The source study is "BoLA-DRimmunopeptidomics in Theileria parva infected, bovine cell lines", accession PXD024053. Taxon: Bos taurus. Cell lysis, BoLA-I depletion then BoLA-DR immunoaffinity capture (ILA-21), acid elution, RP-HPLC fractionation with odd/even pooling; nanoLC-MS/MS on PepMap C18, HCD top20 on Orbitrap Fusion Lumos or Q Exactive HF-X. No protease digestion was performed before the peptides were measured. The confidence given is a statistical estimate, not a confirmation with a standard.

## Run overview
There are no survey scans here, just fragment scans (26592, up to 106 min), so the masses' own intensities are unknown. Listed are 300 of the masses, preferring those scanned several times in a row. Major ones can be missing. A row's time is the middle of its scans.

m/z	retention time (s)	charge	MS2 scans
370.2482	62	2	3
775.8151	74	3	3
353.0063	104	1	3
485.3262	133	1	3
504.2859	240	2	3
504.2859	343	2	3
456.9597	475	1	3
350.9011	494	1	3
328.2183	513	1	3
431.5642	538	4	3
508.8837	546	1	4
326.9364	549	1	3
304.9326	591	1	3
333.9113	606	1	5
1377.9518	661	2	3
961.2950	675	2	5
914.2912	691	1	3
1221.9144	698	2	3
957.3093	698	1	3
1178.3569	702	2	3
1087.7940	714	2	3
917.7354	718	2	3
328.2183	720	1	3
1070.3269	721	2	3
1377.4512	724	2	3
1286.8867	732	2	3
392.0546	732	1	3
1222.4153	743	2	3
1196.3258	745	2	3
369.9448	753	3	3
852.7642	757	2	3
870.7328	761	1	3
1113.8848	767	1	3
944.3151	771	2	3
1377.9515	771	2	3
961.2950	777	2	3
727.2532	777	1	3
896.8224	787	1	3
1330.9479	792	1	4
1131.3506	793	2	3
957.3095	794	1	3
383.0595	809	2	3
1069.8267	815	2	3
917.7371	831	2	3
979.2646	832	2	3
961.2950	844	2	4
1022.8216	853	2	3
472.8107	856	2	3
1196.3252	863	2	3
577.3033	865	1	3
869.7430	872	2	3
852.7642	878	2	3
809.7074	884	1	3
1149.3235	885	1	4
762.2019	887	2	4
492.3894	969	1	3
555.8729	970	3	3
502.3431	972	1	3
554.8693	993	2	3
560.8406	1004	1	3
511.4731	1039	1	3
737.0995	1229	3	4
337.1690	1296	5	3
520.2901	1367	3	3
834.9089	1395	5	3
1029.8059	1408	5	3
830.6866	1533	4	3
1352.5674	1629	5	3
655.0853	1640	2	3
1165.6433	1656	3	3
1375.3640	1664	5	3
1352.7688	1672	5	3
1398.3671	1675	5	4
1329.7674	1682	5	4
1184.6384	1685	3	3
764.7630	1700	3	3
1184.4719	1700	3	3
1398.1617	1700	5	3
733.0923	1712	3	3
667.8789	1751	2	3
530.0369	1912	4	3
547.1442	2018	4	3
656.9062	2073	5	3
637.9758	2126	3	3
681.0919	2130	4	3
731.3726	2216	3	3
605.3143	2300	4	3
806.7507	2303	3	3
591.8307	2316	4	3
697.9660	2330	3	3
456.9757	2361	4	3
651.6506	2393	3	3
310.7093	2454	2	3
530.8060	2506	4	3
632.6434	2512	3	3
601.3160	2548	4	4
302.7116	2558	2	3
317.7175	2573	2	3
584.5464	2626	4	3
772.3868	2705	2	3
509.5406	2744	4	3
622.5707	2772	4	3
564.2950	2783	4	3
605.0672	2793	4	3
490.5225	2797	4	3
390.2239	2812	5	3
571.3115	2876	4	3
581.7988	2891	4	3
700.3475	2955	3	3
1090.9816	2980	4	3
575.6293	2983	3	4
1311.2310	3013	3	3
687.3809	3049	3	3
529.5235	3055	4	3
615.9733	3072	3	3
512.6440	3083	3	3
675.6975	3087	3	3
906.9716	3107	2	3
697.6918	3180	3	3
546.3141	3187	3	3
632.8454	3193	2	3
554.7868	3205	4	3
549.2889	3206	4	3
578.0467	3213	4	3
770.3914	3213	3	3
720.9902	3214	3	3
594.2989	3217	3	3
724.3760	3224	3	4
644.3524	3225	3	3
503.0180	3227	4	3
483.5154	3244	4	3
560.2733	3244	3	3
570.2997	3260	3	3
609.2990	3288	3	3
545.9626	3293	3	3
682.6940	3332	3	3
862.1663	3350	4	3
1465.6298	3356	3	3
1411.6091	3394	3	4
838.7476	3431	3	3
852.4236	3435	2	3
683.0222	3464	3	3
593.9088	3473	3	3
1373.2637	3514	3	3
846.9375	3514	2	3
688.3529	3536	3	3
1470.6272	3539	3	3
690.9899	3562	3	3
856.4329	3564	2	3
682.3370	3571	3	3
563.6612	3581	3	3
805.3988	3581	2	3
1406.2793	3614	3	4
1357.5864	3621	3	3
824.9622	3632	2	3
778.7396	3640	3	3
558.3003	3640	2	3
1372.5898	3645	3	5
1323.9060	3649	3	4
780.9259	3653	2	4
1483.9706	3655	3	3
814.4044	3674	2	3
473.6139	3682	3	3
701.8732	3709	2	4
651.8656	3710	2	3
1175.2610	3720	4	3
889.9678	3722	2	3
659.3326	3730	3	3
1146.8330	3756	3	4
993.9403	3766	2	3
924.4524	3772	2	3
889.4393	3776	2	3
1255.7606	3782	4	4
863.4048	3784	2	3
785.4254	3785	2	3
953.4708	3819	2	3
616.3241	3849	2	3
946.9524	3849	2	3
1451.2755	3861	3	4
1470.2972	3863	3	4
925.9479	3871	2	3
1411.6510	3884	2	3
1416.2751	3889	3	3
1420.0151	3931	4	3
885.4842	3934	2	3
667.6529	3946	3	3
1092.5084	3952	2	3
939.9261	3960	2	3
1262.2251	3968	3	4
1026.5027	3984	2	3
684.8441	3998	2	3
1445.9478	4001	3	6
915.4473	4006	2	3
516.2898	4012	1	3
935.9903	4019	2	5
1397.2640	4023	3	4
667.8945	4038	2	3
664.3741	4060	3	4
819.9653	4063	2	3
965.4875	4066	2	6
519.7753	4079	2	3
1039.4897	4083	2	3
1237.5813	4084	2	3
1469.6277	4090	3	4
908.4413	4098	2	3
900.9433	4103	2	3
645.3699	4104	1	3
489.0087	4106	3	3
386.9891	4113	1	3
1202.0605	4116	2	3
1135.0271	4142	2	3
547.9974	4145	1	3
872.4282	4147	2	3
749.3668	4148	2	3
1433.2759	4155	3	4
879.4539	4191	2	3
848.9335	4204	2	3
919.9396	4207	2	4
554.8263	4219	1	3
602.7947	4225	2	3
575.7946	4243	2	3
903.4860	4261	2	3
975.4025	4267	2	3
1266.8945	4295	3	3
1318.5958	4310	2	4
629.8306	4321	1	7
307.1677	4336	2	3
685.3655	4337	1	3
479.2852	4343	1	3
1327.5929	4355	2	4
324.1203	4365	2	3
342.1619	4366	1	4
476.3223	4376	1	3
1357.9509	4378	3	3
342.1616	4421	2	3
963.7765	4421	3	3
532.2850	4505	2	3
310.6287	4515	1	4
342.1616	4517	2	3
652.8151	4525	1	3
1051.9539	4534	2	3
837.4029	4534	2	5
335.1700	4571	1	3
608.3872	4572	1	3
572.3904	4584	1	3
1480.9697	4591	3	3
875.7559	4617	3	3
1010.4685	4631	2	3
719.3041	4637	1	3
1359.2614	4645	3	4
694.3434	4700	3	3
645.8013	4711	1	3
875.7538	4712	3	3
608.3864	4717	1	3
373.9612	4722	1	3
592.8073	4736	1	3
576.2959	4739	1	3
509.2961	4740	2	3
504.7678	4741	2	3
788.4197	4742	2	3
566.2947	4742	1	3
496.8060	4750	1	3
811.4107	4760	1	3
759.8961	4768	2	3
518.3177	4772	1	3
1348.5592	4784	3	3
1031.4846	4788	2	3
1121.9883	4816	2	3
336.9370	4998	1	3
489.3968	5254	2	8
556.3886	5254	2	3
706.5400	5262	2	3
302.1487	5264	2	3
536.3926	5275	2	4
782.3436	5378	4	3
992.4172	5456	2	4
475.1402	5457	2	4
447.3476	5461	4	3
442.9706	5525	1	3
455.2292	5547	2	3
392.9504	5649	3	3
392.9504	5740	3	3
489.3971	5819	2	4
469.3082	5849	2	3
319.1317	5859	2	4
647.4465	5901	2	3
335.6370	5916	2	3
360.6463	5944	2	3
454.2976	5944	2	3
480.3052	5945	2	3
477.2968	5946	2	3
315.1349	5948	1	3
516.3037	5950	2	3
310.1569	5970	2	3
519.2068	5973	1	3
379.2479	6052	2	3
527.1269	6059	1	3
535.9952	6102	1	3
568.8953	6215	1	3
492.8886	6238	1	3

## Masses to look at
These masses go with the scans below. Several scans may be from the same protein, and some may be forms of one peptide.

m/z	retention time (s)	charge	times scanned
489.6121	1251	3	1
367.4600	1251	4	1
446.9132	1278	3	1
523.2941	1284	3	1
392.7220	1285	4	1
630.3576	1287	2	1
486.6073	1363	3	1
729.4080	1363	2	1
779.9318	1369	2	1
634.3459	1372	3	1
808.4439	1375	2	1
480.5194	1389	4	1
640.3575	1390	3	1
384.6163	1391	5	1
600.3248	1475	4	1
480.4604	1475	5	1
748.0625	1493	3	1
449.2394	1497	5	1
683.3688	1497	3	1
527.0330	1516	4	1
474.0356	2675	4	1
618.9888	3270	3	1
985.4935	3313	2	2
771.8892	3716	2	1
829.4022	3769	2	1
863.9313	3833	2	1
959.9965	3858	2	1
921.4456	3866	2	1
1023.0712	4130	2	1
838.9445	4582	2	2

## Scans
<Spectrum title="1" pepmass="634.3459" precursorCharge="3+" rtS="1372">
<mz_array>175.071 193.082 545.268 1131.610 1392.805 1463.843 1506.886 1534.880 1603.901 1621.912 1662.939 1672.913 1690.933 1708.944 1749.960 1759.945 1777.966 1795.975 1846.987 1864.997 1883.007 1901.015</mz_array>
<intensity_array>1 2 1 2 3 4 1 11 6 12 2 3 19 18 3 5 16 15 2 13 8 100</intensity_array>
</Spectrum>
Match: REGTTPKPKRAAVAASSSS
Reliability: 90%
Alternatives: none found
Source protein: Large ribosomal subunit protein eL37 (RPL37, P79244)
Peak identities:
175.071 → y2-H2O+
193.082 → y2+
545.268 → b5+
1131.610 → y12+
1392.805 → b13+
1463.843 → b14+
1506.886 → a15+
1534.880 → b15+
1603.901 → b16-H2O+
1621.912 → b16+
1690.933 → b17-H2O+
1708.944 → b17+
1777.966 → b18-H2O+
1795.975 → b18+
1901.015 → prec+

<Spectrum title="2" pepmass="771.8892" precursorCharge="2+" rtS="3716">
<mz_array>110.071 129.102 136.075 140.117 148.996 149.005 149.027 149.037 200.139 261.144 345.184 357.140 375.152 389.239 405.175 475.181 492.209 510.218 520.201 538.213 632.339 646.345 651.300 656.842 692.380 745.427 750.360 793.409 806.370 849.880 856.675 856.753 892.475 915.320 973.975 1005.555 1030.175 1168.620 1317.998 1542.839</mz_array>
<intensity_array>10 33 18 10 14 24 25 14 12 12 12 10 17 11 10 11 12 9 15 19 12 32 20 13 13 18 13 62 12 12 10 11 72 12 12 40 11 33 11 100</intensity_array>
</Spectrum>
Match: ASDTYIVFGEAKIE
Reliability: 99%
Alternatives: none found
Source protein: Nascent polypeptide-associated complex subunit alpha (NACA, Q5E9A1)
Peak identities:
136.075 → immonium Y
200.139 → int(AK)
261.144 → y2+
357.140 → b4-H2O+
375.152 → b4+
389.239 → y3+
405.175 → int(FGEA)
510.218 → a5+
520.201 → b5-H2O+
538.213 → b5+
646.345 → y6+
651.300 → b6+
750.360 → b7+
793.409 → y7+
892.475 → y8+
1005.555 → y9+
1168.620 → y10+

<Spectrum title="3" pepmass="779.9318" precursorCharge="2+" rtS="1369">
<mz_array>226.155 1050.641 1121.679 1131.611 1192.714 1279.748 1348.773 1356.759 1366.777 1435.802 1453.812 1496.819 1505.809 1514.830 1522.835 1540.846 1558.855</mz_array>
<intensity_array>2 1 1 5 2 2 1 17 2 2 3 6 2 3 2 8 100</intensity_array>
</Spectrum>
Against scan 1, the neutral mass is about 342.17 Da lighter. Shared peaks include that scan's y12+. Moved by the same mass: that scan's b13+ to 1050.641 (b10+ here), b14+ to 1121.679 (b11+ here), b15+ to 1192.714 (b12+ here), b16+ to 1279.748 (b13+ here), b17+ to 1366.777 (b14+ here).
Match: TTPKPKRAAVAASSSS
Reliability: 99%
Alternatives: none found
Source protein: Large ribosomal subunit protein eL37 (RPL37, P79244)
Peak identities:
1050.641 → b10+
1121.679 → b11+
1131.611 → y12+
1192.714 → b12+
1279.748 → b13+
1348.773 → b14-H2O+
1356.759 → y14+
1366.777 → b14+
1435.802 → b15-H2O+
1453.812 → b15+
1558.855 → prec+

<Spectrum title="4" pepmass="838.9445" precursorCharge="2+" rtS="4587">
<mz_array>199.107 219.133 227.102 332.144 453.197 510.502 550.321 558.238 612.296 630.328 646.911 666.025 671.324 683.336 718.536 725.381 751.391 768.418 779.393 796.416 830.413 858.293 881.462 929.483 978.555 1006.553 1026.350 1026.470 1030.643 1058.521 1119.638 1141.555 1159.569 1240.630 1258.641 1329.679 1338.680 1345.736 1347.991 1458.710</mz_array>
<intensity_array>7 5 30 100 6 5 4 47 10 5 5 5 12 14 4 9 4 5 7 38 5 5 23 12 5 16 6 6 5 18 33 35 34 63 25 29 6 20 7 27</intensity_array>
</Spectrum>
Match: APTNAEVLPILPEPES
Reliability: 90%
Alternatives: none found
Source protein: MAP kinase-activating death domain protein (MADD, A0AAA9S059)
Peak identities:
199.107 → int(PT)
227.102 → int(PE)
332.144 → y3+
453.197 → int(PEPE)
550.321 → int(PILPE)
558.238 → y5+
612.296 → int(PTNAEV)
671.324 → y6+
683.336 → b7+
768.418 → a8+
779.393 → b8-NH3+
796.416 → b8+
881.462 → y8+
978.555 → a10+
1006.553 → b10+
1119.638 → b11+
1345.736 → b13+

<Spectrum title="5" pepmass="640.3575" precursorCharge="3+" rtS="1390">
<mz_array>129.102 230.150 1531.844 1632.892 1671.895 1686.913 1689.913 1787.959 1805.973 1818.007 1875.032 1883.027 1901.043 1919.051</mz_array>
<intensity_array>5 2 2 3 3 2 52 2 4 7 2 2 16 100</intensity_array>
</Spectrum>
Match: TKGTSSFGKRRNKTHTL
Reliability: 90%
Alternatives: none found
Source protein: Large ribosomal subunit protein eL37 (RPL37, P79244)
Peak identities:
230.150 → b2+
1531.844 → y13+
1632.892 → y14+
1671.895 → y15-H2O+
1686.913 → b15+
1689.913 → y15+
1787.959 → b16+
1818.007 → y16+
1919.051 → prec+

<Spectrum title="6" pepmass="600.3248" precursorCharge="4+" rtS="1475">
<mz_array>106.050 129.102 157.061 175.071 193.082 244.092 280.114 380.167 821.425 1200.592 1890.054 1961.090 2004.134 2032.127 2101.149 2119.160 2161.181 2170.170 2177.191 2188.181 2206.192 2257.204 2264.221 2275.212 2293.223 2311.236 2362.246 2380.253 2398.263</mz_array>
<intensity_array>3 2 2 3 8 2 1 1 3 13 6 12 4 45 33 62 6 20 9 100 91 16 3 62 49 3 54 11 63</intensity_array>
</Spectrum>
Compared with scan 1, this peptide measures about 497.25 Da heavier. The peaks in common include scan 1's y2+. Moved by the same mass: that scan's b13+ to 1890.054 (b17+ here), b14+ to 1961.090 (b18+ here), b15+ to 2032.127 (b19+ here), b16+ to 2119.160 (b20+ here), b17+ to 2206.192 (b21+ here).
Match: RHGFREGTTPKPKRAAVAASSSS
Reliability: 90%
Alternatives: none found
Source protein: Large ribosomal subunit protein eL37 (RPL37, P79244)
Peak identities:
106.050 → y1+
175.071 → y2-H2O+
193.082 → y2+
280.114 → y3+
1890.054 → b17+
1961.090 → b18+
2004.134 → a19+
2032.127 → b19+
2101.149 → b20-H2O+
2119.160 → b20+
2188.181 → b21-H2O+
2206.192 → b21+
2275.212 → b22-H2O+
2293.223 → b22+
2398.263 → prec+

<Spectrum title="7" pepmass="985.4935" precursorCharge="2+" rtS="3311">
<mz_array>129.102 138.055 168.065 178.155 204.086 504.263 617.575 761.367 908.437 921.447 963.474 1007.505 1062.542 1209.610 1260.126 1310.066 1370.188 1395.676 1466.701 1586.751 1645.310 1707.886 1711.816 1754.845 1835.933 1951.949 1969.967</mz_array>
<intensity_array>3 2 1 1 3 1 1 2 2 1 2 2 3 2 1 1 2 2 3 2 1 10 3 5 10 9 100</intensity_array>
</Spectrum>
Match: KSPASDTYIVFGEAKIED
Reliability: 99%
Alternatives: none found
Source protein: Nascent polypeptide-associated complex subunit alpha (NACA, Q5E9A1)
Peak identities:
504.263 → y4+
761.367 → y7+
908.437 → y8+
921.447 → y17++
963.474 → b9+
1007.505 → y9+
1062.542 → b10+
1209.610 → b11+
1395.676 → b13+
1466.701 → b14+
1586.751 → y14+
1707.886 → b16+
1754.845 → y16+
1969.967 → prec+

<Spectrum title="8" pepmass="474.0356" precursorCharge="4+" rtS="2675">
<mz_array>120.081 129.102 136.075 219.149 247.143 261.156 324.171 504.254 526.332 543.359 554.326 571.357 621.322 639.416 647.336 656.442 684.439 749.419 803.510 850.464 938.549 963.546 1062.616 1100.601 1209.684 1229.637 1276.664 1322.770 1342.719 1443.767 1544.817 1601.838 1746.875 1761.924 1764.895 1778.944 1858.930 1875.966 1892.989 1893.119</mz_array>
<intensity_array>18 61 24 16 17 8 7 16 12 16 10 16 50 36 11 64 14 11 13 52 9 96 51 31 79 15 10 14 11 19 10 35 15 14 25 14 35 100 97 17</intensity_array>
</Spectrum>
Match: KSKNILFVITKPDVYK
Reliability: 90%
Alternatives: none found
Source protein: Nascent polypeptide-associated complex subunit alpha (NACA, Q5E9A1)
Peak identities:
120.081 → immonium F
129.102 → y1-H2O+
136.075 → immonium Y
543.359 → a5+
554.326 → b5-NH3+
571.357 → b5+
621.322 → y5+
656.442 → a6+
684.439 → b6+
749.419 → y6+
850.464 → y7+
963.546 → y8+
1062.616 → y9+
1209.684 → y10+
1322.770 → y11+
1893.119 → prec+
Likely co-fragmented peptide: KYGTTLEHFAKIGWKN/4 at m/z 474.01, with y2+ 261.156, y4+ 504.254, y9+ 1100.601, y10+ 1229.637, b11+ 1276.664, y11+ 1342.719, y12+ 1443.767, y13+ 1544.817, y14+ 1601.838, y15+ 1764.895

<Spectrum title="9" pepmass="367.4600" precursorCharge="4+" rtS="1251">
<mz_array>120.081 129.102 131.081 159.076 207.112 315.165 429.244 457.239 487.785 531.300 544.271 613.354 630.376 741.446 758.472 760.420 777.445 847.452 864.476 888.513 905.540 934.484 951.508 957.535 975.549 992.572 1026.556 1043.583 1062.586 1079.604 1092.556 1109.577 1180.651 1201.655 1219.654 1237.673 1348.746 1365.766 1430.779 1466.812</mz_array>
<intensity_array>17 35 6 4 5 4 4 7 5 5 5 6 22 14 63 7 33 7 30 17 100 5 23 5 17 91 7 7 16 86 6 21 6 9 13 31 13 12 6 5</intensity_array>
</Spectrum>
Against scan 5, the neutral mass is about 452.24 Da lighter. Shifted by that mass: that scan's y13+ to 1079.604 (y9+ here), y14+ to 1180.651 (y10+ here), y15+ to 1237.673 (y11+ here), y16+ to 1365.766 (y12+ here).
Match: TKGTSSFGKRRNK
Reliability: 99%
Alternatives: none found
Source protein: Large ribosomal subunit protein eL37 (RPL37, P79244)
Peak identities:
120.081 → immonium F
129.102 → y1-H2O+
131.081 → y2++
159.076 → int(GT)
457.239 → b5-H2O+
487.785 → y8-H2O++
531.300 → y9-H2O++
544.271 → b6-H2O+
741.446 → y6-NH3+
758.472 → y6+
888.513 → y7-NH3+
905.540 → y7+
975.549 → y8-NH3+
992.572 → y8+
1062.586 → y9-NH3+
1079.604 → y9+
1180.651 → y10+
1219.654 → y11-H2O+
1237.673 → y11+
1348.746 → y12-NH3+
1365.766 → y12+
1466.812 → prec+

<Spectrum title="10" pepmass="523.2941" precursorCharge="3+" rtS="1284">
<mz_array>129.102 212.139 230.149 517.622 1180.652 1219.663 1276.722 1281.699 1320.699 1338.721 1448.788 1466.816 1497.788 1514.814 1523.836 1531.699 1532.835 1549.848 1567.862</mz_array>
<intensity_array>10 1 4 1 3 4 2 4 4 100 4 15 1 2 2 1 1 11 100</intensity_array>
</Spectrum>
Against scan 9, the neutral mass is about 101.05 Da heavier. Moved by the same mass: scan 9's y9+ to 1180.652 (y10+ here), y10+ to 1281.699 (y11+ here), y11+ to 1338.721 (y12+ here), y12+ to 1466.816 (y13+ here).
Match: TKGTSSFGKRRNKT
Reliability: 90%
Alternatives: none found
Source protein: Large ribosomal subunit protein eL37 (RPL37, P79244)
Peak identities:
212.139 → b2-H2O+
230.149 → b2+
517.622 → prec-NH3+++
1180.652 → y10+
1281.699 → y11+
1320.699 → b12+
1338.721 → y12+
1466.816 → y13+
1567.862 → prec+

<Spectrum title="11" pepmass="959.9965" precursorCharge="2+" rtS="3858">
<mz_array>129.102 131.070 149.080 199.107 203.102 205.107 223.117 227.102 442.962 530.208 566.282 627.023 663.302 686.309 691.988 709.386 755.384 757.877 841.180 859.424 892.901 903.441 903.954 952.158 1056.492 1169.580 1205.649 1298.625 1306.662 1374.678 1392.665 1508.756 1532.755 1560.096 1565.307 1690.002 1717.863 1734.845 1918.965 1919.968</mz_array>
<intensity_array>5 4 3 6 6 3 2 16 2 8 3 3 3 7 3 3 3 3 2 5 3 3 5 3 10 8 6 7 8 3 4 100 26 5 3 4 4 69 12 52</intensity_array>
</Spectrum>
Match: LAPEPLELEQLRPDDPS
Reliability: 99%
Alternatives: none found
Source protein: Tumor necrosis factor alpha-induced protein 2 (LOC112443175, A0A3Q1M7I6)
Peak identities:
199.107 → int(PE-CO)
203.102 → y2+
227.102 → int(PE)
530.208 → y5+
566.282 → int(PEPLE)
686.309 → y6+
859.424 → y15-NH3++
903.441 → y16++
1056.492 → y9+
1169.580 → y10+
1298.625 → y11+
1508.756 → y13+
1734.845 → y15+
1918.965 → prec+

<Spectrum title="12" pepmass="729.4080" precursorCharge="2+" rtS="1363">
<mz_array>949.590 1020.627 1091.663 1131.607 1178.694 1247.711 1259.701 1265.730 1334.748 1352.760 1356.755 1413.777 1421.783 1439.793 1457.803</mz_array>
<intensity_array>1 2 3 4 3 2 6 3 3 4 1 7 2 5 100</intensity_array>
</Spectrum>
Relative to scan 3, this peptide measures about 101.05 Da lighter. Shared peaks include that scan's y12+ and y14+. Shifted by that mass: that scan's b10+ to 949.590 (b9+ here), b11+ to 1020.627 (b10+ here), b12+ to 1091.663 (b11+ here), b13+ to 1178.694 (b12+ here), b14+ to 1265.730 (b13+ here).
Match: TPKPKRAAVAASSSS
Reliability: 99%
Alternatives: none found
Source protein: Large ribosomal subunit protein eL37 (RPL37, P79244)
Peak identities:
949.590 → b9+
1020.627 → b10+
1091.663 → b11+
1131.607 → y12+
1178.694 → b12+
1247.711 → b13-H2O+
1259.701 → y13+
1265.730 → b13+
1334.748 → b14-H2O+
1352.760 → b14+
1356.755 → y14+
1457.803 → prec+

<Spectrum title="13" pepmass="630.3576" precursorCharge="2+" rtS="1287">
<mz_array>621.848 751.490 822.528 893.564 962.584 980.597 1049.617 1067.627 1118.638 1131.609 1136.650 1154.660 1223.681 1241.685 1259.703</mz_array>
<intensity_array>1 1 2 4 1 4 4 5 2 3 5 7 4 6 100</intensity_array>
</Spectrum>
Compared with scan 12, this peptide measures about 198.10 Da lighter. Shared peaks include that scan's y12+. Moved by the same mass: scan 12's b9+ to 751.490 (b7+ here), b10+ to 822.528 (b8+ here), b11+ to 893.564 (b9+ here), b12+ to 980.597 (b10+ here), b13+ to 1067.627 (b11+ here).
Match: KPKRAAVAASSSS
Reliability: 99%
Alternatives: none found
Source protein: Large ribosomal subunit protein eL37 (RPL37, P79244)
Peak identities:
751.490 → b7+
822.528 → b8+
893.564 → b9+
962.584 → b10-H2O+
980.597 → b10+
1049.617 → b11-H2O+
1067.627 → b11+
1131.609 → y12+
1136.650 → b12-H2O+
1154.660 → b12+
1259.703 → prec+

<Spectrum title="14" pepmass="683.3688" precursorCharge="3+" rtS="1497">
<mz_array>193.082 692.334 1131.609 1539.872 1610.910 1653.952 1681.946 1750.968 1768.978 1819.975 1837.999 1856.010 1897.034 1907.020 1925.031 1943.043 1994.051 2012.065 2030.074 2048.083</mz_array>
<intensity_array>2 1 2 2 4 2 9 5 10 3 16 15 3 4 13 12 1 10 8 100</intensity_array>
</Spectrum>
Against scan 1, the neutral mass is about 147.07 Da heavier. The peaks in common include that scan's y2+ and y12+. Shifted by that mass: that scan's b5+ to 692.334 (b6+ here), b13+ to 1539.872 (b14+ here), b14+ to 1610.910 (b15+ here), b15+ to 1681.946 (b16+ here), b16+ to 1768.978 (b17+ here).
Match: FREGTTPKPKRAAVAASSSS
Reliability: 90%
Alternatives: none found
Source protein: Large ribosomal subunit protein eL37 (RPL37, P79244)
Peak identities:
193.082 → y2+
692.334 → b6+
1131.609 → y12+
1539.872 → b14+
1610.910 → b15+
1653.952 → a16+
1681.946 → b16+
1750.968 → b17-H2O+
1768.978 → b17+
1837.999 → b18-H2O+
1856.010 → b18+
1925.031 → b19-H2O+
1943.043 → b19+
2048.083 → prec+

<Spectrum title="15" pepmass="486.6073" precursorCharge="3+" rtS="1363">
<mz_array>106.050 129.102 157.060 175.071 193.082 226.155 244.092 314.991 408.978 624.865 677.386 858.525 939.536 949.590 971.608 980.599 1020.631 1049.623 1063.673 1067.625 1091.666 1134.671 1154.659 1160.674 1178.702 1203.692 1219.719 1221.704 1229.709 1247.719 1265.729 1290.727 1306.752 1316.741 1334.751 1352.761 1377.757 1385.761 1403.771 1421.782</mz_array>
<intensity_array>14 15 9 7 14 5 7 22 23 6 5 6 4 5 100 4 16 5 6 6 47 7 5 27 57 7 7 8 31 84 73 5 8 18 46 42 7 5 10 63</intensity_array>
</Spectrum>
Same neutral mass as scan 12, at another charge and at about the same time. Shared peaks include that scan's b9+, b10+, b11+, b12+, b13+ and b14+.
Match: TPKPKRAAVAASSSS
Reliability: 90%
Alternatives: none found
Source protein: Large ribosomal subunit protein eL37 (RPL37, P79244)
Peak identities:
106.050 → y1+
175.071 → y2-H2O+
193.082 → y2+
226.155 → int(PK)
949.590 → b9+
1020.631 → b10+
1063.673 → a11+
1091.666 → b11+
1178.702 → b12+
1247.719 → b13-H2O+
1265.729 → b13+
1334.751 → b14-H2O+
1352.761 → b14+

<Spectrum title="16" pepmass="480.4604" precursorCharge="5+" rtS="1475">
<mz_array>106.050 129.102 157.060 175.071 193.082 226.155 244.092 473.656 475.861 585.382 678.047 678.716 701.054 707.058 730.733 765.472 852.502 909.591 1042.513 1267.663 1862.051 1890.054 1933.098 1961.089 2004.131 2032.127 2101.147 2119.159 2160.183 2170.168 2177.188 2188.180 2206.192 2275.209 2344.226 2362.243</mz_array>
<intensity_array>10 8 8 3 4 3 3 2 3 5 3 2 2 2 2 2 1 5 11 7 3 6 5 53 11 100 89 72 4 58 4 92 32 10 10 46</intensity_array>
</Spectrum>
Same neutral mass as scan 6, at another charge and at about the same time. Recurring here: scan 6's b17+, b18+, b19+, b20+, b21+, y1+ and y2+.
Match: RHGFREGTTPKPKRAAVAASSSS
Reliability: 90%
Alternatives: none found
Source protein: Large ribosomal subunit protein eL37 (RPL37, P79244)
Peak identities:
106.050 → y1+
175.071 → y2-H2O+
193.082 → y2+
226.155 → int(PK)
678.047 → b19+++
707.058 → b20+++
1042.513 → b9+
1267.663 → b11+
1862.051 → a17+
1890.054 → b17+
1933.098 → a18+
1961.089 → b18+
2004.131 → a19+
2032.127 → b19+
2101.147 → b20-H2O+
2119.159 → b20+
2188.180 → b21-H2O+
2206.192 → b21+
2275.209 → b22-H2O+

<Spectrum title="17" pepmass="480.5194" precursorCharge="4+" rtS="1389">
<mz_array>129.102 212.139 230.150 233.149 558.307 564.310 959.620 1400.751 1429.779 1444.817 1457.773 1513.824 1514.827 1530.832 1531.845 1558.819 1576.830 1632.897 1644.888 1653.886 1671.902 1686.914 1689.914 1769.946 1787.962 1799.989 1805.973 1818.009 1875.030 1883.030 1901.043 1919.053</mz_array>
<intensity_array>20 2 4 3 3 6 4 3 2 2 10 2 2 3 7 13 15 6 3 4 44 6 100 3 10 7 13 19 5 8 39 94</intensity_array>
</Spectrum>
The same neutral mass as scan 5, at another charge and at about the same time. Recurring here: scan 5's b2+, b15+, b16+, y13+, y14+, y15+ and y16+.
Match: TKGTSSFGKRRNKTHTL
Reliability: 90%
Alternatives: none found
Source protein: Large ribosomal subunit protein eL37 (RPL37, P79244)
Peak identities:
212.139 → b2-H2O+
230.150 → b2+
233.149 → y2+
1444.817 → y12+
1513.824 → y13-H2O+
1514.827 → y13-NH3+
1531.845 → y13+
1632.897 → y14+
1671.902 → y15-H2O+
1686.914 → b15+
1689.914 → y15+
1769.946 → b16-H2O+
1787.962 → b16+
1799.989 → y16-H2O+
1818.009 → y16+
1919.053 → prec+

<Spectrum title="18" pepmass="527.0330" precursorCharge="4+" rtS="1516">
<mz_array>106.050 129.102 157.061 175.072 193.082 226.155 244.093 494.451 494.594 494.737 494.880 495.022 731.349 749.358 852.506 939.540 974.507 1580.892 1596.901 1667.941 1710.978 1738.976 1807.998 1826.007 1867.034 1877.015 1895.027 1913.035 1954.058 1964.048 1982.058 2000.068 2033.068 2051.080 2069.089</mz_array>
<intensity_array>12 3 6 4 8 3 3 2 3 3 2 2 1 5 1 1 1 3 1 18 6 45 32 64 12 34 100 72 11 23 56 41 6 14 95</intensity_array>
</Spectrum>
Relative to scan 14, this peptide measures about 57.02 Da heavier. Recurring here: that scan's y2+. Moved by the same mass: that scan's b6+ to 749.358 (b7+ here), b14+ to 1596.901 (b15+ here), b15+ to 1667.941 (b16+ here), b16+ to 1738.976 (b17+ here), b17+ to 1826.007 (b18+ here).
Match: GFREGTTPKPKRAAVAASSSS
Reliability: 90%
Alternatives: none found
Source protein: Large ribosomal subunit protein eL37 (RPL37, P79244)
Peak identities:
106.050 → y1+
175.072 → y2-H2O+
193.082 → y2+
226.155 → int(PK)
731.349 → b7-H2O+
749.358 → b7+
974.507 → b9+
1596.901 → b15+
1667.941 → b16+
1710.978 → a17+
1738.976 → b17+
1807.998 → b18-H2O+
1826.007 → b18+
1895.027 → b19-H2O+
1913.035 → b19+
1982.058 → b20-H2O+
2000.068 → b20+

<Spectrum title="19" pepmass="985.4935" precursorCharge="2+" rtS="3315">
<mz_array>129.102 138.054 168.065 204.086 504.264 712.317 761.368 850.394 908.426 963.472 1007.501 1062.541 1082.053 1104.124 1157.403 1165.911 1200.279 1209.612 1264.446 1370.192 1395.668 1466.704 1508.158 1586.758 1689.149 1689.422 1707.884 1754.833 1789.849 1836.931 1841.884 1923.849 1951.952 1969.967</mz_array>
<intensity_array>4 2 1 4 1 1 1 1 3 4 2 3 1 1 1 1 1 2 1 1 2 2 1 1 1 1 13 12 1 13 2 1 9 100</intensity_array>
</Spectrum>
The same precursor as scan 7 and at about the same time. The peaks in common include scan 7's b14+, b16+, y4+, y7+, y8+, y9+, y14+ and y16+.
Match: KSPASDTYIVFGEAKIED
Reliability: 99%
Alternatives: none found
Source protein: Nascent polypeptide-associated complex subunit alpha (NACA, Q5E9A1)
Peak identities:
504.264 → y4+
761.368 → y7+
850.394 → b8+
908.426 → y8+
963.472 → b9+
1007.501 → y9+
1062.541 → b10+
1209.612 → b11+
1395.668 → b13+
1466.704 → b14+
1586.758 → y14+
1707.884 → b16+
1754.833 → y16+
1836.931 → b17+
1841.884 → y17+
1969.967 → prec+

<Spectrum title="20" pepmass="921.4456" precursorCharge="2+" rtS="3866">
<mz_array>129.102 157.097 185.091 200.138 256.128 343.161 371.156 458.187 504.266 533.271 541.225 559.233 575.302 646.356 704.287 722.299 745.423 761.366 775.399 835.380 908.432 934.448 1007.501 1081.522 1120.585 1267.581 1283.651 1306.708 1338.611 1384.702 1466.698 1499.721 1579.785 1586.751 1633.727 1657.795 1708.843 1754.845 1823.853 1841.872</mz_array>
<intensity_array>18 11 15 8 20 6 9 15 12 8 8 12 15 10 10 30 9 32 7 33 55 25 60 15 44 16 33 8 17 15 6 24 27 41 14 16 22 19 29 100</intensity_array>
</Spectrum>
Compared with scan 7, this peptide measures about 128.10 Da lighter. The peaks in common include scan 7's y4+, y7+, y8+, y9+, y14+ and y16+. Moved by the same mass: that scan's b9+ to 835.380 (b8+ here), b10+ to 934.448 (b9+ here), b11+ to 1081.522 (b10+ here), b13+ to 1267.581 (b12+ here), b14+ to 1338.611 (b13+ here).
Match: SPASDTYIVFGEAKIED
Reliability: 99%
Alternatives: none found
Source protein: Nascent polypeptide-associated complex subunit alpha (NACA, Q5E9A1)
Peak identities:
157.097 → a2+
185.091 → b2+
200.138 → int(AK)
256.128 → b3+
343.161 → b4+
371.156 → int(PASD)
458.187 → b5+
504.266 → y4+
541.225 → b6-H2O+
559.233 → b6+
575.302 → y5+
704.287 → b7-H2O+
722.299 → b7+
761.366 → y7+
835.380 → b8+
908.432 → y8+
934.448 → b9+
1007.501 → y9+
1081.522 → b10+
1120.585 → y10+
1267.581 → b12+
1283.651 → y11+
1338.611 → b13+
1384.702 → y12+
1466.698 → b14+
1499.721 → y13+
1579.785 → b15+
1586.751 → y14+
1657.795 → y15+
1708.843 → b16+
1754.845 → y16+
1841.872 → prec+

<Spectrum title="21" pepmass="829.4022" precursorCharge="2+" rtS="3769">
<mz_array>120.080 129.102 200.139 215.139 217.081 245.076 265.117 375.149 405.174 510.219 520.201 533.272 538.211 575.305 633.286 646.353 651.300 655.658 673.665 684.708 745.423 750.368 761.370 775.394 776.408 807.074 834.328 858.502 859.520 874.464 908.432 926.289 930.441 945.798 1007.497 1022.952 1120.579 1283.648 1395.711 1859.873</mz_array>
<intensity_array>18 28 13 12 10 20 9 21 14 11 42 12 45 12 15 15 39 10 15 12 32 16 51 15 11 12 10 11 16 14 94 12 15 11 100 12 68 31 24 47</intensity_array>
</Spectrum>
Compared with scan 2, this peptide measures about 115.03 Da heavier. Recurring here: scan 2's b4+, b5+, b6+ and b7+. Moved by the same mass: that scan's y6+ to 761.370 (y7+ here), y7+ to 908.432 (y8+ here), y8+ to 1007.497 (y9+ here), y9+ to 1120.579 (y10+ here), y10+ to 1283.648 (y11+ here).
Match: ASDTYIVFGEAKIED
Reliability: 99%
Alternatives: none found
Source protein: Nascent polypeptide-associated complex subunit alpha (NACA, Q5E9A1)
Peak identities:
120.080 → immonium F
200.139 → int(AK)
217.081 → int(DT)
245.076 → y2-H2O+
265.117 → int(TY)
375.149 → b4+
405.174 → int(FGEA)
510.219 → a5+
520.201 → b5-H2O+
538.211 → b5+
575.305 → y5+
633.286 → b6-H2O+
651.300 → b6+
750.368 → b7+
761.370 → y7+
908.432 → y8+
1007.497 → y9+
1120.579 → y10+
1283.648 → y11+
1395.711 → b13+

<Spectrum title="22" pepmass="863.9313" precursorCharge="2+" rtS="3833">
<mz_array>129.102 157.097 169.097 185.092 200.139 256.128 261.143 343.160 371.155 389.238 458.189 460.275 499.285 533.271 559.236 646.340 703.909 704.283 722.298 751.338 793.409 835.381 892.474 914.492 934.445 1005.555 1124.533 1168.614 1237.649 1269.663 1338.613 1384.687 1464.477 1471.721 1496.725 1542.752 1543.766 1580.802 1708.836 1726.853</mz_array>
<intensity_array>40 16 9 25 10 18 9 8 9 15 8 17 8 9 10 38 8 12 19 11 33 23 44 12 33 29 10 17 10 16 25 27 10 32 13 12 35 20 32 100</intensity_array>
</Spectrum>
Relative to scan 20, the neutral mass is about 115.03 Da lighter. Recurring here: scan 20's b3+, b4+, b5+, b6+, b7+, b8+, b9+ and b13+. Shifted by that mass: that scan's y4+ to 389.238 (y3+ here), y5+ to 460.275 (y4+ here), y7+ to 646.340 (y6+ here), y8+ to 793.409 (y7+ here), y9+ to 892.474 (y8+ here).
Match: SPASDTYIVFGEAKIE
Reliability: 99%
Alternatives: none found
Source protein: Nascent polypeptide-associated complex subunit alpha (NACA, Q5E9A1)
Peak identities:
157.097 → a2+
169.097 → int(PA)
185.092 → b2+
200.139 → int(AK)
256.128 → b3+
261.143 → y2+
343.160 → b4+
371.155 → int(PASD)
389.238 → y3+
458.189 → b5+
460.275 → y4+
559.236 → b6+
646.340 → y6+
704.283 → b7-H2O+
722.298 → b7+
793.409 → y7+
835.381 → b8+
892.474 → y8+
934.445 → b9+
1005.555 → y9+
1168.614 → y10+
1269.663 → y11+
1338.613 → b13+
1384.687 → y12+
1471.721 → y13+
1542.752 → y14+
1726.853 → prec+

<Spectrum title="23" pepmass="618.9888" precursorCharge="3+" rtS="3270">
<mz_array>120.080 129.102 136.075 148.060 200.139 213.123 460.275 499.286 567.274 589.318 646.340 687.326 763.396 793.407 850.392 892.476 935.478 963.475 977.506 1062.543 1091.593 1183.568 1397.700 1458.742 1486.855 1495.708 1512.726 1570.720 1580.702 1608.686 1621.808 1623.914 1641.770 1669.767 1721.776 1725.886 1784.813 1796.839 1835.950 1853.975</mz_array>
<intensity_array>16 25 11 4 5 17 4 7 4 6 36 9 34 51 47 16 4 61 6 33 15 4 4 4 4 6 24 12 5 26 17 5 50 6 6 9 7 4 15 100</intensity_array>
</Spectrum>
Against scan 7, the neutral mass is about 115.03 Da lighter. The peaks in common include scan 7's b9+ and b10+. Shifted by that mass: that scan's y7+ to 646.340 (y6+ here), y8+ to 793.407 (y7+ here), y9+ to 892.476 (y8+ here).
Match: KSPASDTYIVFGEAKIE
Reliability: 99%
Alternatives: none found
Source protein: Nascent polypeptide-associated complex subunit alpha (NACA, Q5E9A1)
Peak identities:
120.080 → immonium F
136.075 → immonium Y
148.060 → y1+
200.139 → int(AK)
460.275 → y4+
589.318 → y5+
646.340 → y6+
687.326 → b7+
793.407 → y7+
850.392 → b8+
892.476 → y8+
935.478 → a9+
963.475 → b9+
1062.543 → b10+
1621.808 → y15-H2O+
Likely co-fragmented peptide: KGDSSIRYFEITDEPP/3 at m/z 618.64, with y2+ 213.123, b10+ 1183.568, b12+ 1397.700, b13+ 1512.726, b14+ 1641.770

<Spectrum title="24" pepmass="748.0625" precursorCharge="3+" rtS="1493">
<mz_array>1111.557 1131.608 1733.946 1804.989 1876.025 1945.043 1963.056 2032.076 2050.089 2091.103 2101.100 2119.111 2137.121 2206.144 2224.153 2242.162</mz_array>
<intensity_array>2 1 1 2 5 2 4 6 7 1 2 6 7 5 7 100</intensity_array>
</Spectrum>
Relative to scan 18, the neutral mass is about 137.06 Da heavier. Shifted by that mass: scan 18's b9+ to 1111.557 (b10+ here), b15+ to 1733.946 (b16+ here), b16+ to 1804.989 (b17+ here), b17+ to 1876.025 (b18+ here), b18+ to 1963.056 (b19+ here).
Match: HGFREGTTPKPKRAAVAASSSS
Reliability: 90%
Alternatives: none found
Source protein: Large ribosomal subunit protein eL37 (RPL37, P79244)
Peak identities:
1111.557 → b10+
1131.608 → y12+
1733.946 → b16+
1804.989 → b17+
1876.025 → b18+
1945.043 → b19-H2O+
1963.056 → b19+
2032.076 → b20-H2O+
2050.089 → b20+
2119.111 → b21-H2O+
2137.121 → b21+
2242.162 → prec+

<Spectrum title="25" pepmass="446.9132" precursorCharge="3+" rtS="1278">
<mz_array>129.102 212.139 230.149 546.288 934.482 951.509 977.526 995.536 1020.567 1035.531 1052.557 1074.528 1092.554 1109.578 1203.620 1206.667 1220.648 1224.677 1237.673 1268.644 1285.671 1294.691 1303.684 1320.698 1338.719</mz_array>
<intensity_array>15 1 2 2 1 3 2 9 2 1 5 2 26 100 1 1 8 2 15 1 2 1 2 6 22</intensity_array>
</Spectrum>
Against scan 9, this peptide measures about 128.09 Da lighter. Moved by the same mass: that scan's y9+ to 951.509 (y8+ here), y10+ to 1052.557 (y9+ here), y11+ to 1109.578 (y10+ here), y12+ to 1237.673 (y11+ here).
Match: TKGTSSFGKRRN
Reliability: 90%
Alternatives: none found
Source protein: Large ribosomal subunit protein eL37 (RPL37, P79244)
Peak identities:
212.139 → b2-H2O+
230.149 → b2+
546.288 → y10-H2O++
934.482 → y8-NH3+
951.509 → y8+
1035.531 → y9-NH3+
1052.557 → y9+
1092.554 → y10-NH3+
1109.578 → y10+
1206.667 → b11+
1220.648 → y11-NH3+
1237.673 → y11+
1338.719 → prec+

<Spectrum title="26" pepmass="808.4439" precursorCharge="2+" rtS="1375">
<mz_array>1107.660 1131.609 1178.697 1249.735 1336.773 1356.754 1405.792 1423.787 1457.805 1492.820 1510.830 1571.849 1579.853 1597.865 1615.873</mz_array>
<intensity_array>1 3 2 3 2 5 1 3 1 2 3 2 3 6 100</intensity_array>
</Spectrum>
Compared with scan 3, this peptide measures about 57.02 Da heavier. The peaks in common include scan 3's y12+ and y14+. Shifted by that mass: scan 3's b10+ to 1107.660 (b11+ here), b11+ to 1178.697 (b12+ here), b12+ to 1249.735 (b13+ here), b13+ to 1336.773 (b14+ here), b14+ to 1423.787 (b15+ here).
Match: GTTPKPKRAAVAASSSS
Reliability: 99%
Alternatives: none found
Source protein: Large ribosomal subunit protein eL37 (RPL37, P79244)
Peak identities:
1107.660 → b11+
1131.609 → y12+
1178.697 → b12+
1249.735 → b13+
1336.773 → b14+
1356.754 → y14+
1405.792 → b15-H2O+
1423.787 → b15+
1457.805 → y15+
1492.820 → b16-H2O+
1510.830 → b16+
1615.873 → prec+

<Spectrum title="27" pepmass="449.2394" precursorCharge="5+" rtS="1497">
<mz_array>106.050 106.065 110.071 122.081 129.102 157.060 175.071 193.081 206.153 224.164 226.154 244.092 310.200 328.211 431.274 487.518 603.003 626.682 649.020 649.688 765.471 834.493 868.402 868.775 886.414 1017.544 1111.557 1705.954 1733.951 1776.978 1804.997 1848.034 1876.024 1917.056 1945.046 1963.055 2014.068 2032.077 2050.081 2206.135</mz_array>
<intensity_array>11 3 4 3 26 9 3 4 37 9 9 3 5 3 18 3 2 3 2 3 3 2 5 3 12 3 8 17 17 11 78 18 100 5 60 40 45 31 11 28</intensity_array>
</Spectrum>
The same neutral mass as scan 24, at another charge and at about the same time. Recurring here: that scan's b10+, b16+, b17+, b18+, b19+ and b20+.
Match: HGFREGTTPKPKRAAVAASSSS
Reliability: 90%
Alternatives: none found
Source protein: Large ribosomal subunit protein eL37 (RPL37, P79244)
Peak identities:
106.050 → y1+
110.071 → immonium H
175.071 → y2-H2O+
193.081 → y2+
226.154 → int(PK)
868.402 → b8-H2O+
886.414 → b8+
1111.557 → b10+
1705.954 → a16+
1733.951 → b16+
1804.997 → b17+
1848.034 → a18+
1876.024 → b18+
1945.046 → b19-H2O+
1963.055 → b19+
2032.077 → b20-H2O+
2050.081 → b20+

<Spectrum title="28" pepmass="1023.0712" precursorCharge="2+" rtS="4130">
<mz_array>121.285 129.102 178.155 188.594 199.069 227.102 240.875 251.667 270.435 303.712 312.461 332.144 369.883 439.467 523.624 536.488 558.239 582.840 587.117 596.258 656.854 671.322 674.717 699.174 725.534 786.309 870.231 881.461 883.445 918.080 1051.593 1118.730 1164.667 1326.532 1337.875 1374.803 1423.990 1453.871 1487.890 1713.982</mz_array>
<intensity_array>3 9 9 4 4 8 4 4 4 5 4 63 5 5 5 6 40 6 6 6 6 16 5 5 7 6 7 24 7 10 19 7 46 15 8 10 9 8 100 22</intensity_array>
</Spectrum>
Against scan 4, the neutral mass is about 368.25 Da heavier. The peaks in common include scan 4's y3+, y5+, y6+ and y8+. Shifted by that mass: that scan's b7+ to 1051.593 (b10+ here), b8+ to 1164.667 (b11+ here), b10+ to 1374.803 (b13+ here), b11+ to 1487.890 (b14+ here), b13+ to 1713.982 (b16+ here).
Match: RVIAPTNAEVLPILPEPES
Reliability: 90%
Alternatives: none found
Source protein: MAP kinase-activating death domain protein (MADD, A0AAA9S059)
Peak identities:
227.102 → int(PE)
332.144 → y3+
558.239 → y5+
582.840 → b11++
671.322 → y6+
881.461 → y8+
1051.593 → b10+
1164.667 → b11+
1374.803 → b13+
1487.890 → b14+
1713.982 → b16+

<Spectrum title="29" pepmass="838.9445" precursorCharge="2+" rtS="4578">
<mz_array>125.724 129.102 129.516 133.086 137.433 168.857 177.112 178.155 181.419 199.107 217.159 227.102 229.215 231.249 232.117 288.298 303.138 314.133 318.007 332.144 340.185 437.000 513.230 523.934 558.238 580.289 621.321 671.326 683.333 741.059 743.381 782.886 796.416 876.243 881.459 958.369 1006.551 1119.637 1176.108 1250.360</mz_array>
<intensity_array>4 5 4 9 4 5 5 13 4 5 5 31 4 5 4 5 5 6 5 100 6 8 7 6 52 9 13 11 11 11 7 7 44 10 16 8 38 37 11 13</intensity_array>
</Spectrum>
Same precursor as scan 4 and at about the same time. Recurring here: scan 4's b7+, b8+, b10+, b11+, y3+, y5+, y6+ and y8+.
Match: APTNAEVLPILPEPES
Reliability: 90%
Alternatives: none found
Source protein: MAP kinase-activating death domain protein (MADD, A0AAA9S059)
Peak identities:
199.107 → int(PT)
227.102 → int(PE)
314.133 → y3-H2O+
332.144 → y3+
340.185 → int(LPE)
513.230 → int(PTNAE)
558.238 → y5+
671.326 → y6+
683.333 → b7+
796.416 → b8+
881.459 → y8+
1006.551 → b10+
1119.637 → b11+

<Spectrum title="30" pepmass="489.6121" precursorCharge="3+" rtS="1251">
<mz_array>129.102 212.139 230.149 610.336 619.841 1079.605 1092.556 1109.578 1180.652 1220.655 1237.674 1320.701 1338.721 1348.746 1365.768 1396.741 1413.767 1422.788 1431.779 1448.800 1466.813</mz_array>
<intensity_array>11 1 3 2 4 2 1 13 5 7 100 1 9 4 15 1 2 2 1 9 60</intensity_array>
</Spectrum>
The same neutral mass as scan 9, in a different charge state and at about the same time. The peaks in common include scan 9's y9+, y10+, y11+ and y12+.
Match: TKGTSSFGKRRNK
Reliability: 90%
Alternatives: none found
Source protein: Large ribosomal subunit protein eL37 (RPL37, P79244)
Peak identities:
129.102 → y1-H2O+
212.139 → b2-H2O+
230.149 → b2+
610.336 → y11-H2O++
1079.605 → y9+
1180.652 → y10+
1220.655 → y11-NH3+
1237.674 → y11+
1320.701 → b12+
1348.746 → y12-NH3+
1365.768 → y12+
1466.813 → prec+

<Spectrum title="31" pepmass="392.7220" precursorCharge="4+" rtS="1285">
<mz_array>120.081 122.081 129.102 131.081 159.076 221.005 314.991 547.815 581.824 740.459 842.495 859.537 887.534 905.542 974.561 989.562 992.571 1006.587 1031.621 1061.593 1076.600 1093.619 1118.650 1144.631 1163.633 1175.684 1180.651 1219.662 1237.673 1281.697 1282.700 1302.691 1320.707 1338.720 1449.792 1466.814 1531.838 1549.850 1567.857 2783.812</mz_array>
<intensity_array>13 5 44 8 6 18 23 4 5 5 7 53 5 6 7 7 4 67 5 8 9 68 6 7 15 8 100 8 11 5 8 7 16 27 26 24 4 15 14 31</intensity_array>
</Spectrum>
The same neutral mass as scan 10, at another charge and at about the same time. Recurring here: scan 10's b12+, y10+, y11+, y12+ and y13+.
Match: TKGTSSFGKRRNKT
Reliability: 99%
Alternatives: none found
Source protein: Large ribosomal subunit protein eL37 (RPL37, P79244)
Peak identities:
120.081 → immonium F
131.081 → int(GT-CO)
159.076 → int(GT)
581.824 → y10-H2O++
842.495 → y7-NH3+
989.562 → y8-NH3+
1006.587 → y8+
1076.600 → y9-NH3+
1093.619 → y9+
1163.633 → y10-NH3+
1180.651 → y10+
1281.697 → y11+
1282.700 → y11+ isotope
1302.691 → b12-H2O+
1320.707 → b12+
1338.720 → y12+
1449.792 → y13-NH3+
1466.814 → y13+
1567.857 → prec+

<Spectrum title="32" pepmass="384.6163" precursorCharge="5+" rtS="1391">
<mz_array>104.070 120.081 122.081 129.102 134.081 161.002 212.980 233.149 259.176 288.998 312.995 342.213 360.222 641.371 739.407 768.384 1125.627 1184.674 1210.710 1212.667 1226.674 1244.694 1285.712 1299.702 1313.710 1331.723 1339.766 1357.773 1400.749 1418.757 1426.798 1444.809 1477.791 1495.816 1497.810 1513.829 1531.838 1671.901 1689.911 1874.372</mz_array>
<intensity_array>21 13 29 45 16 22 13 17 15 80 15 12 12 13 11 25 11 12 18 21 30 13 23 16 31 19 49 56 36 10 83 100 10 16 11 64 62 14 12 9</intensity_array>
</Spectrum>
Same neutral mass as scan 17, at another charge and at about the same time. Shared peaks include scan 17's y2+, y12+, y13+ and y15+.
Match: TKGTSSFGKRRNKTHTL
Reliability: 90%
Alternatives: none found
Source protein: Large ribosomal subunit protein eL37 (RPL37, P79244)
Peak identities:
120.081 → immonium F
233.149 → y2+
259.176 → a3+
1210.710 → y10+
1339.766 → y11-H2O+
1357.773 → y11+
1426.798 → y12-H2O+
1444.809 → y12+
1513.829 → y13-H2O+
1531.838 → y13+
1671.901 → y15-H2O+
1689.911 → y15+

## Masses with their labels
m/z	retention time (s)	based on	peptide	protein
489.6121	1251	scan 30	TKGTSSFGKRRNK	RPL37
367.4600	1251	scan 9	TKGTSSFGKRRNK	RPL37
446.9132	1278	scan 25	TKGTSSFGKRRN	RPL37
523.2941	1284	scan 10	TKGTSSFGKRRNKT	RPL37
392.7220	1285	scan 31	TKGTSSFGKRRNKT	RPL37
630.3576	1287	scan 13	KPKRAAVAASSSS	RPL37
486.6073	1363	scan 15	TPKPKRAAVAASSSS	RPL37
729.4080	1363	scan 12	TPKPKRAAVAASSSS	RPL37
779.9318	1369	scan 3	TTPKPKRAAVAASSSS	RPL37
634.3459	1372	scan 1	REGTTPKPKRAAVAASSSS	RPL37
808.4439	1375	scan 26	GTTPKPKRAAVAASSSS	RPL37
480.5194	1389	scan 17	TKGTSSFGKRRNKTHTL	RPL37
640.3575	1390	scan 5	TKGTSSFGKRRNKTHTL	RPL37
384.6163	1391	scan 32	TKGTSSFGKRRNKTHTL	RPL37
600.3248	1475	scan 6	RHGFREGTTPKPKRAAVAASSSS	RPL37
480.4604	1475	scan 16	RHGFREGTTPKPKRAAVAASSSS	RPL37
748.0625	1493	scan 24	HGFREGTTPKPKRAAVAASSSS	RPL37
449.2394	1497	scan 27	HGFREGTTPKPKRAAVAASSSS	RPL37
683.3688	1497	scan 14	FREGTTPKPKRAAVAASSSS	RPL37
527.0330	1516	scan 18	GFREGTTPKPKRAAVAASSSS	RPL37
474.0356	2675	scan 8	KSKNILFVITKPDVYK	NACA
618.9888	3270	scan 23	KSPASDTYIVFGEAKIE	NACA
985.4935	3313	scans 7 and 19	KSPASDTYIVFGEAKIED	NACA
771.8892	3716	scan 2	ASDTYIVFGEAKIE	NACA
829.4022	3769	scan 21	ASDTYIVFGEAKIED	NACA
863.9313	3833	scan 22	SPASDTYIVFGEAKIE	NACA
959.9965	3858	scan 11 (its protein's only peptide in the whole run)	LAPEPLELEQLRPDDPS	Tumor necrosis factor alpha-induced protein 2 (A0A3Q1M7I6) (rests on one peptide)
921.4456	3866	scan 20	SPASDTYIVFGEAKIED	NACA
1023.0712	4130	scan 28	RVIAPTNAEVLPILPEPES	MADD
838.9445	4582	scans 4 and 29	APTNAEVLPILPEPES	MADD

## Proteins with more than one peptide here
- Scans 1, 3, 5, 6, 9, 10, 12, 13, 14, 15, 16, 17, 18, 24, 25, 26, 27, 30, 31 and 32: 13 peptides of Large ribosomal subunit protein eL37 (RPL37, P79244). These scans cover residues 2-18 and 75-97 of its 97 residues.
- Scans 2, 7, 8, 19, 20, 21, 22 and 23: 7 peptides of Nascent polypeptide-associated complex subunit alpha (NACA, Q5E9A1). These scans cover residues 98-130 of its 215 residues.
- Scans 4, 28 and 29: 2 peptides of MAP kinase-activating death domain protein (MADD, A0AAA9S059). These scans cover residues 403-421 of its 1649 residues.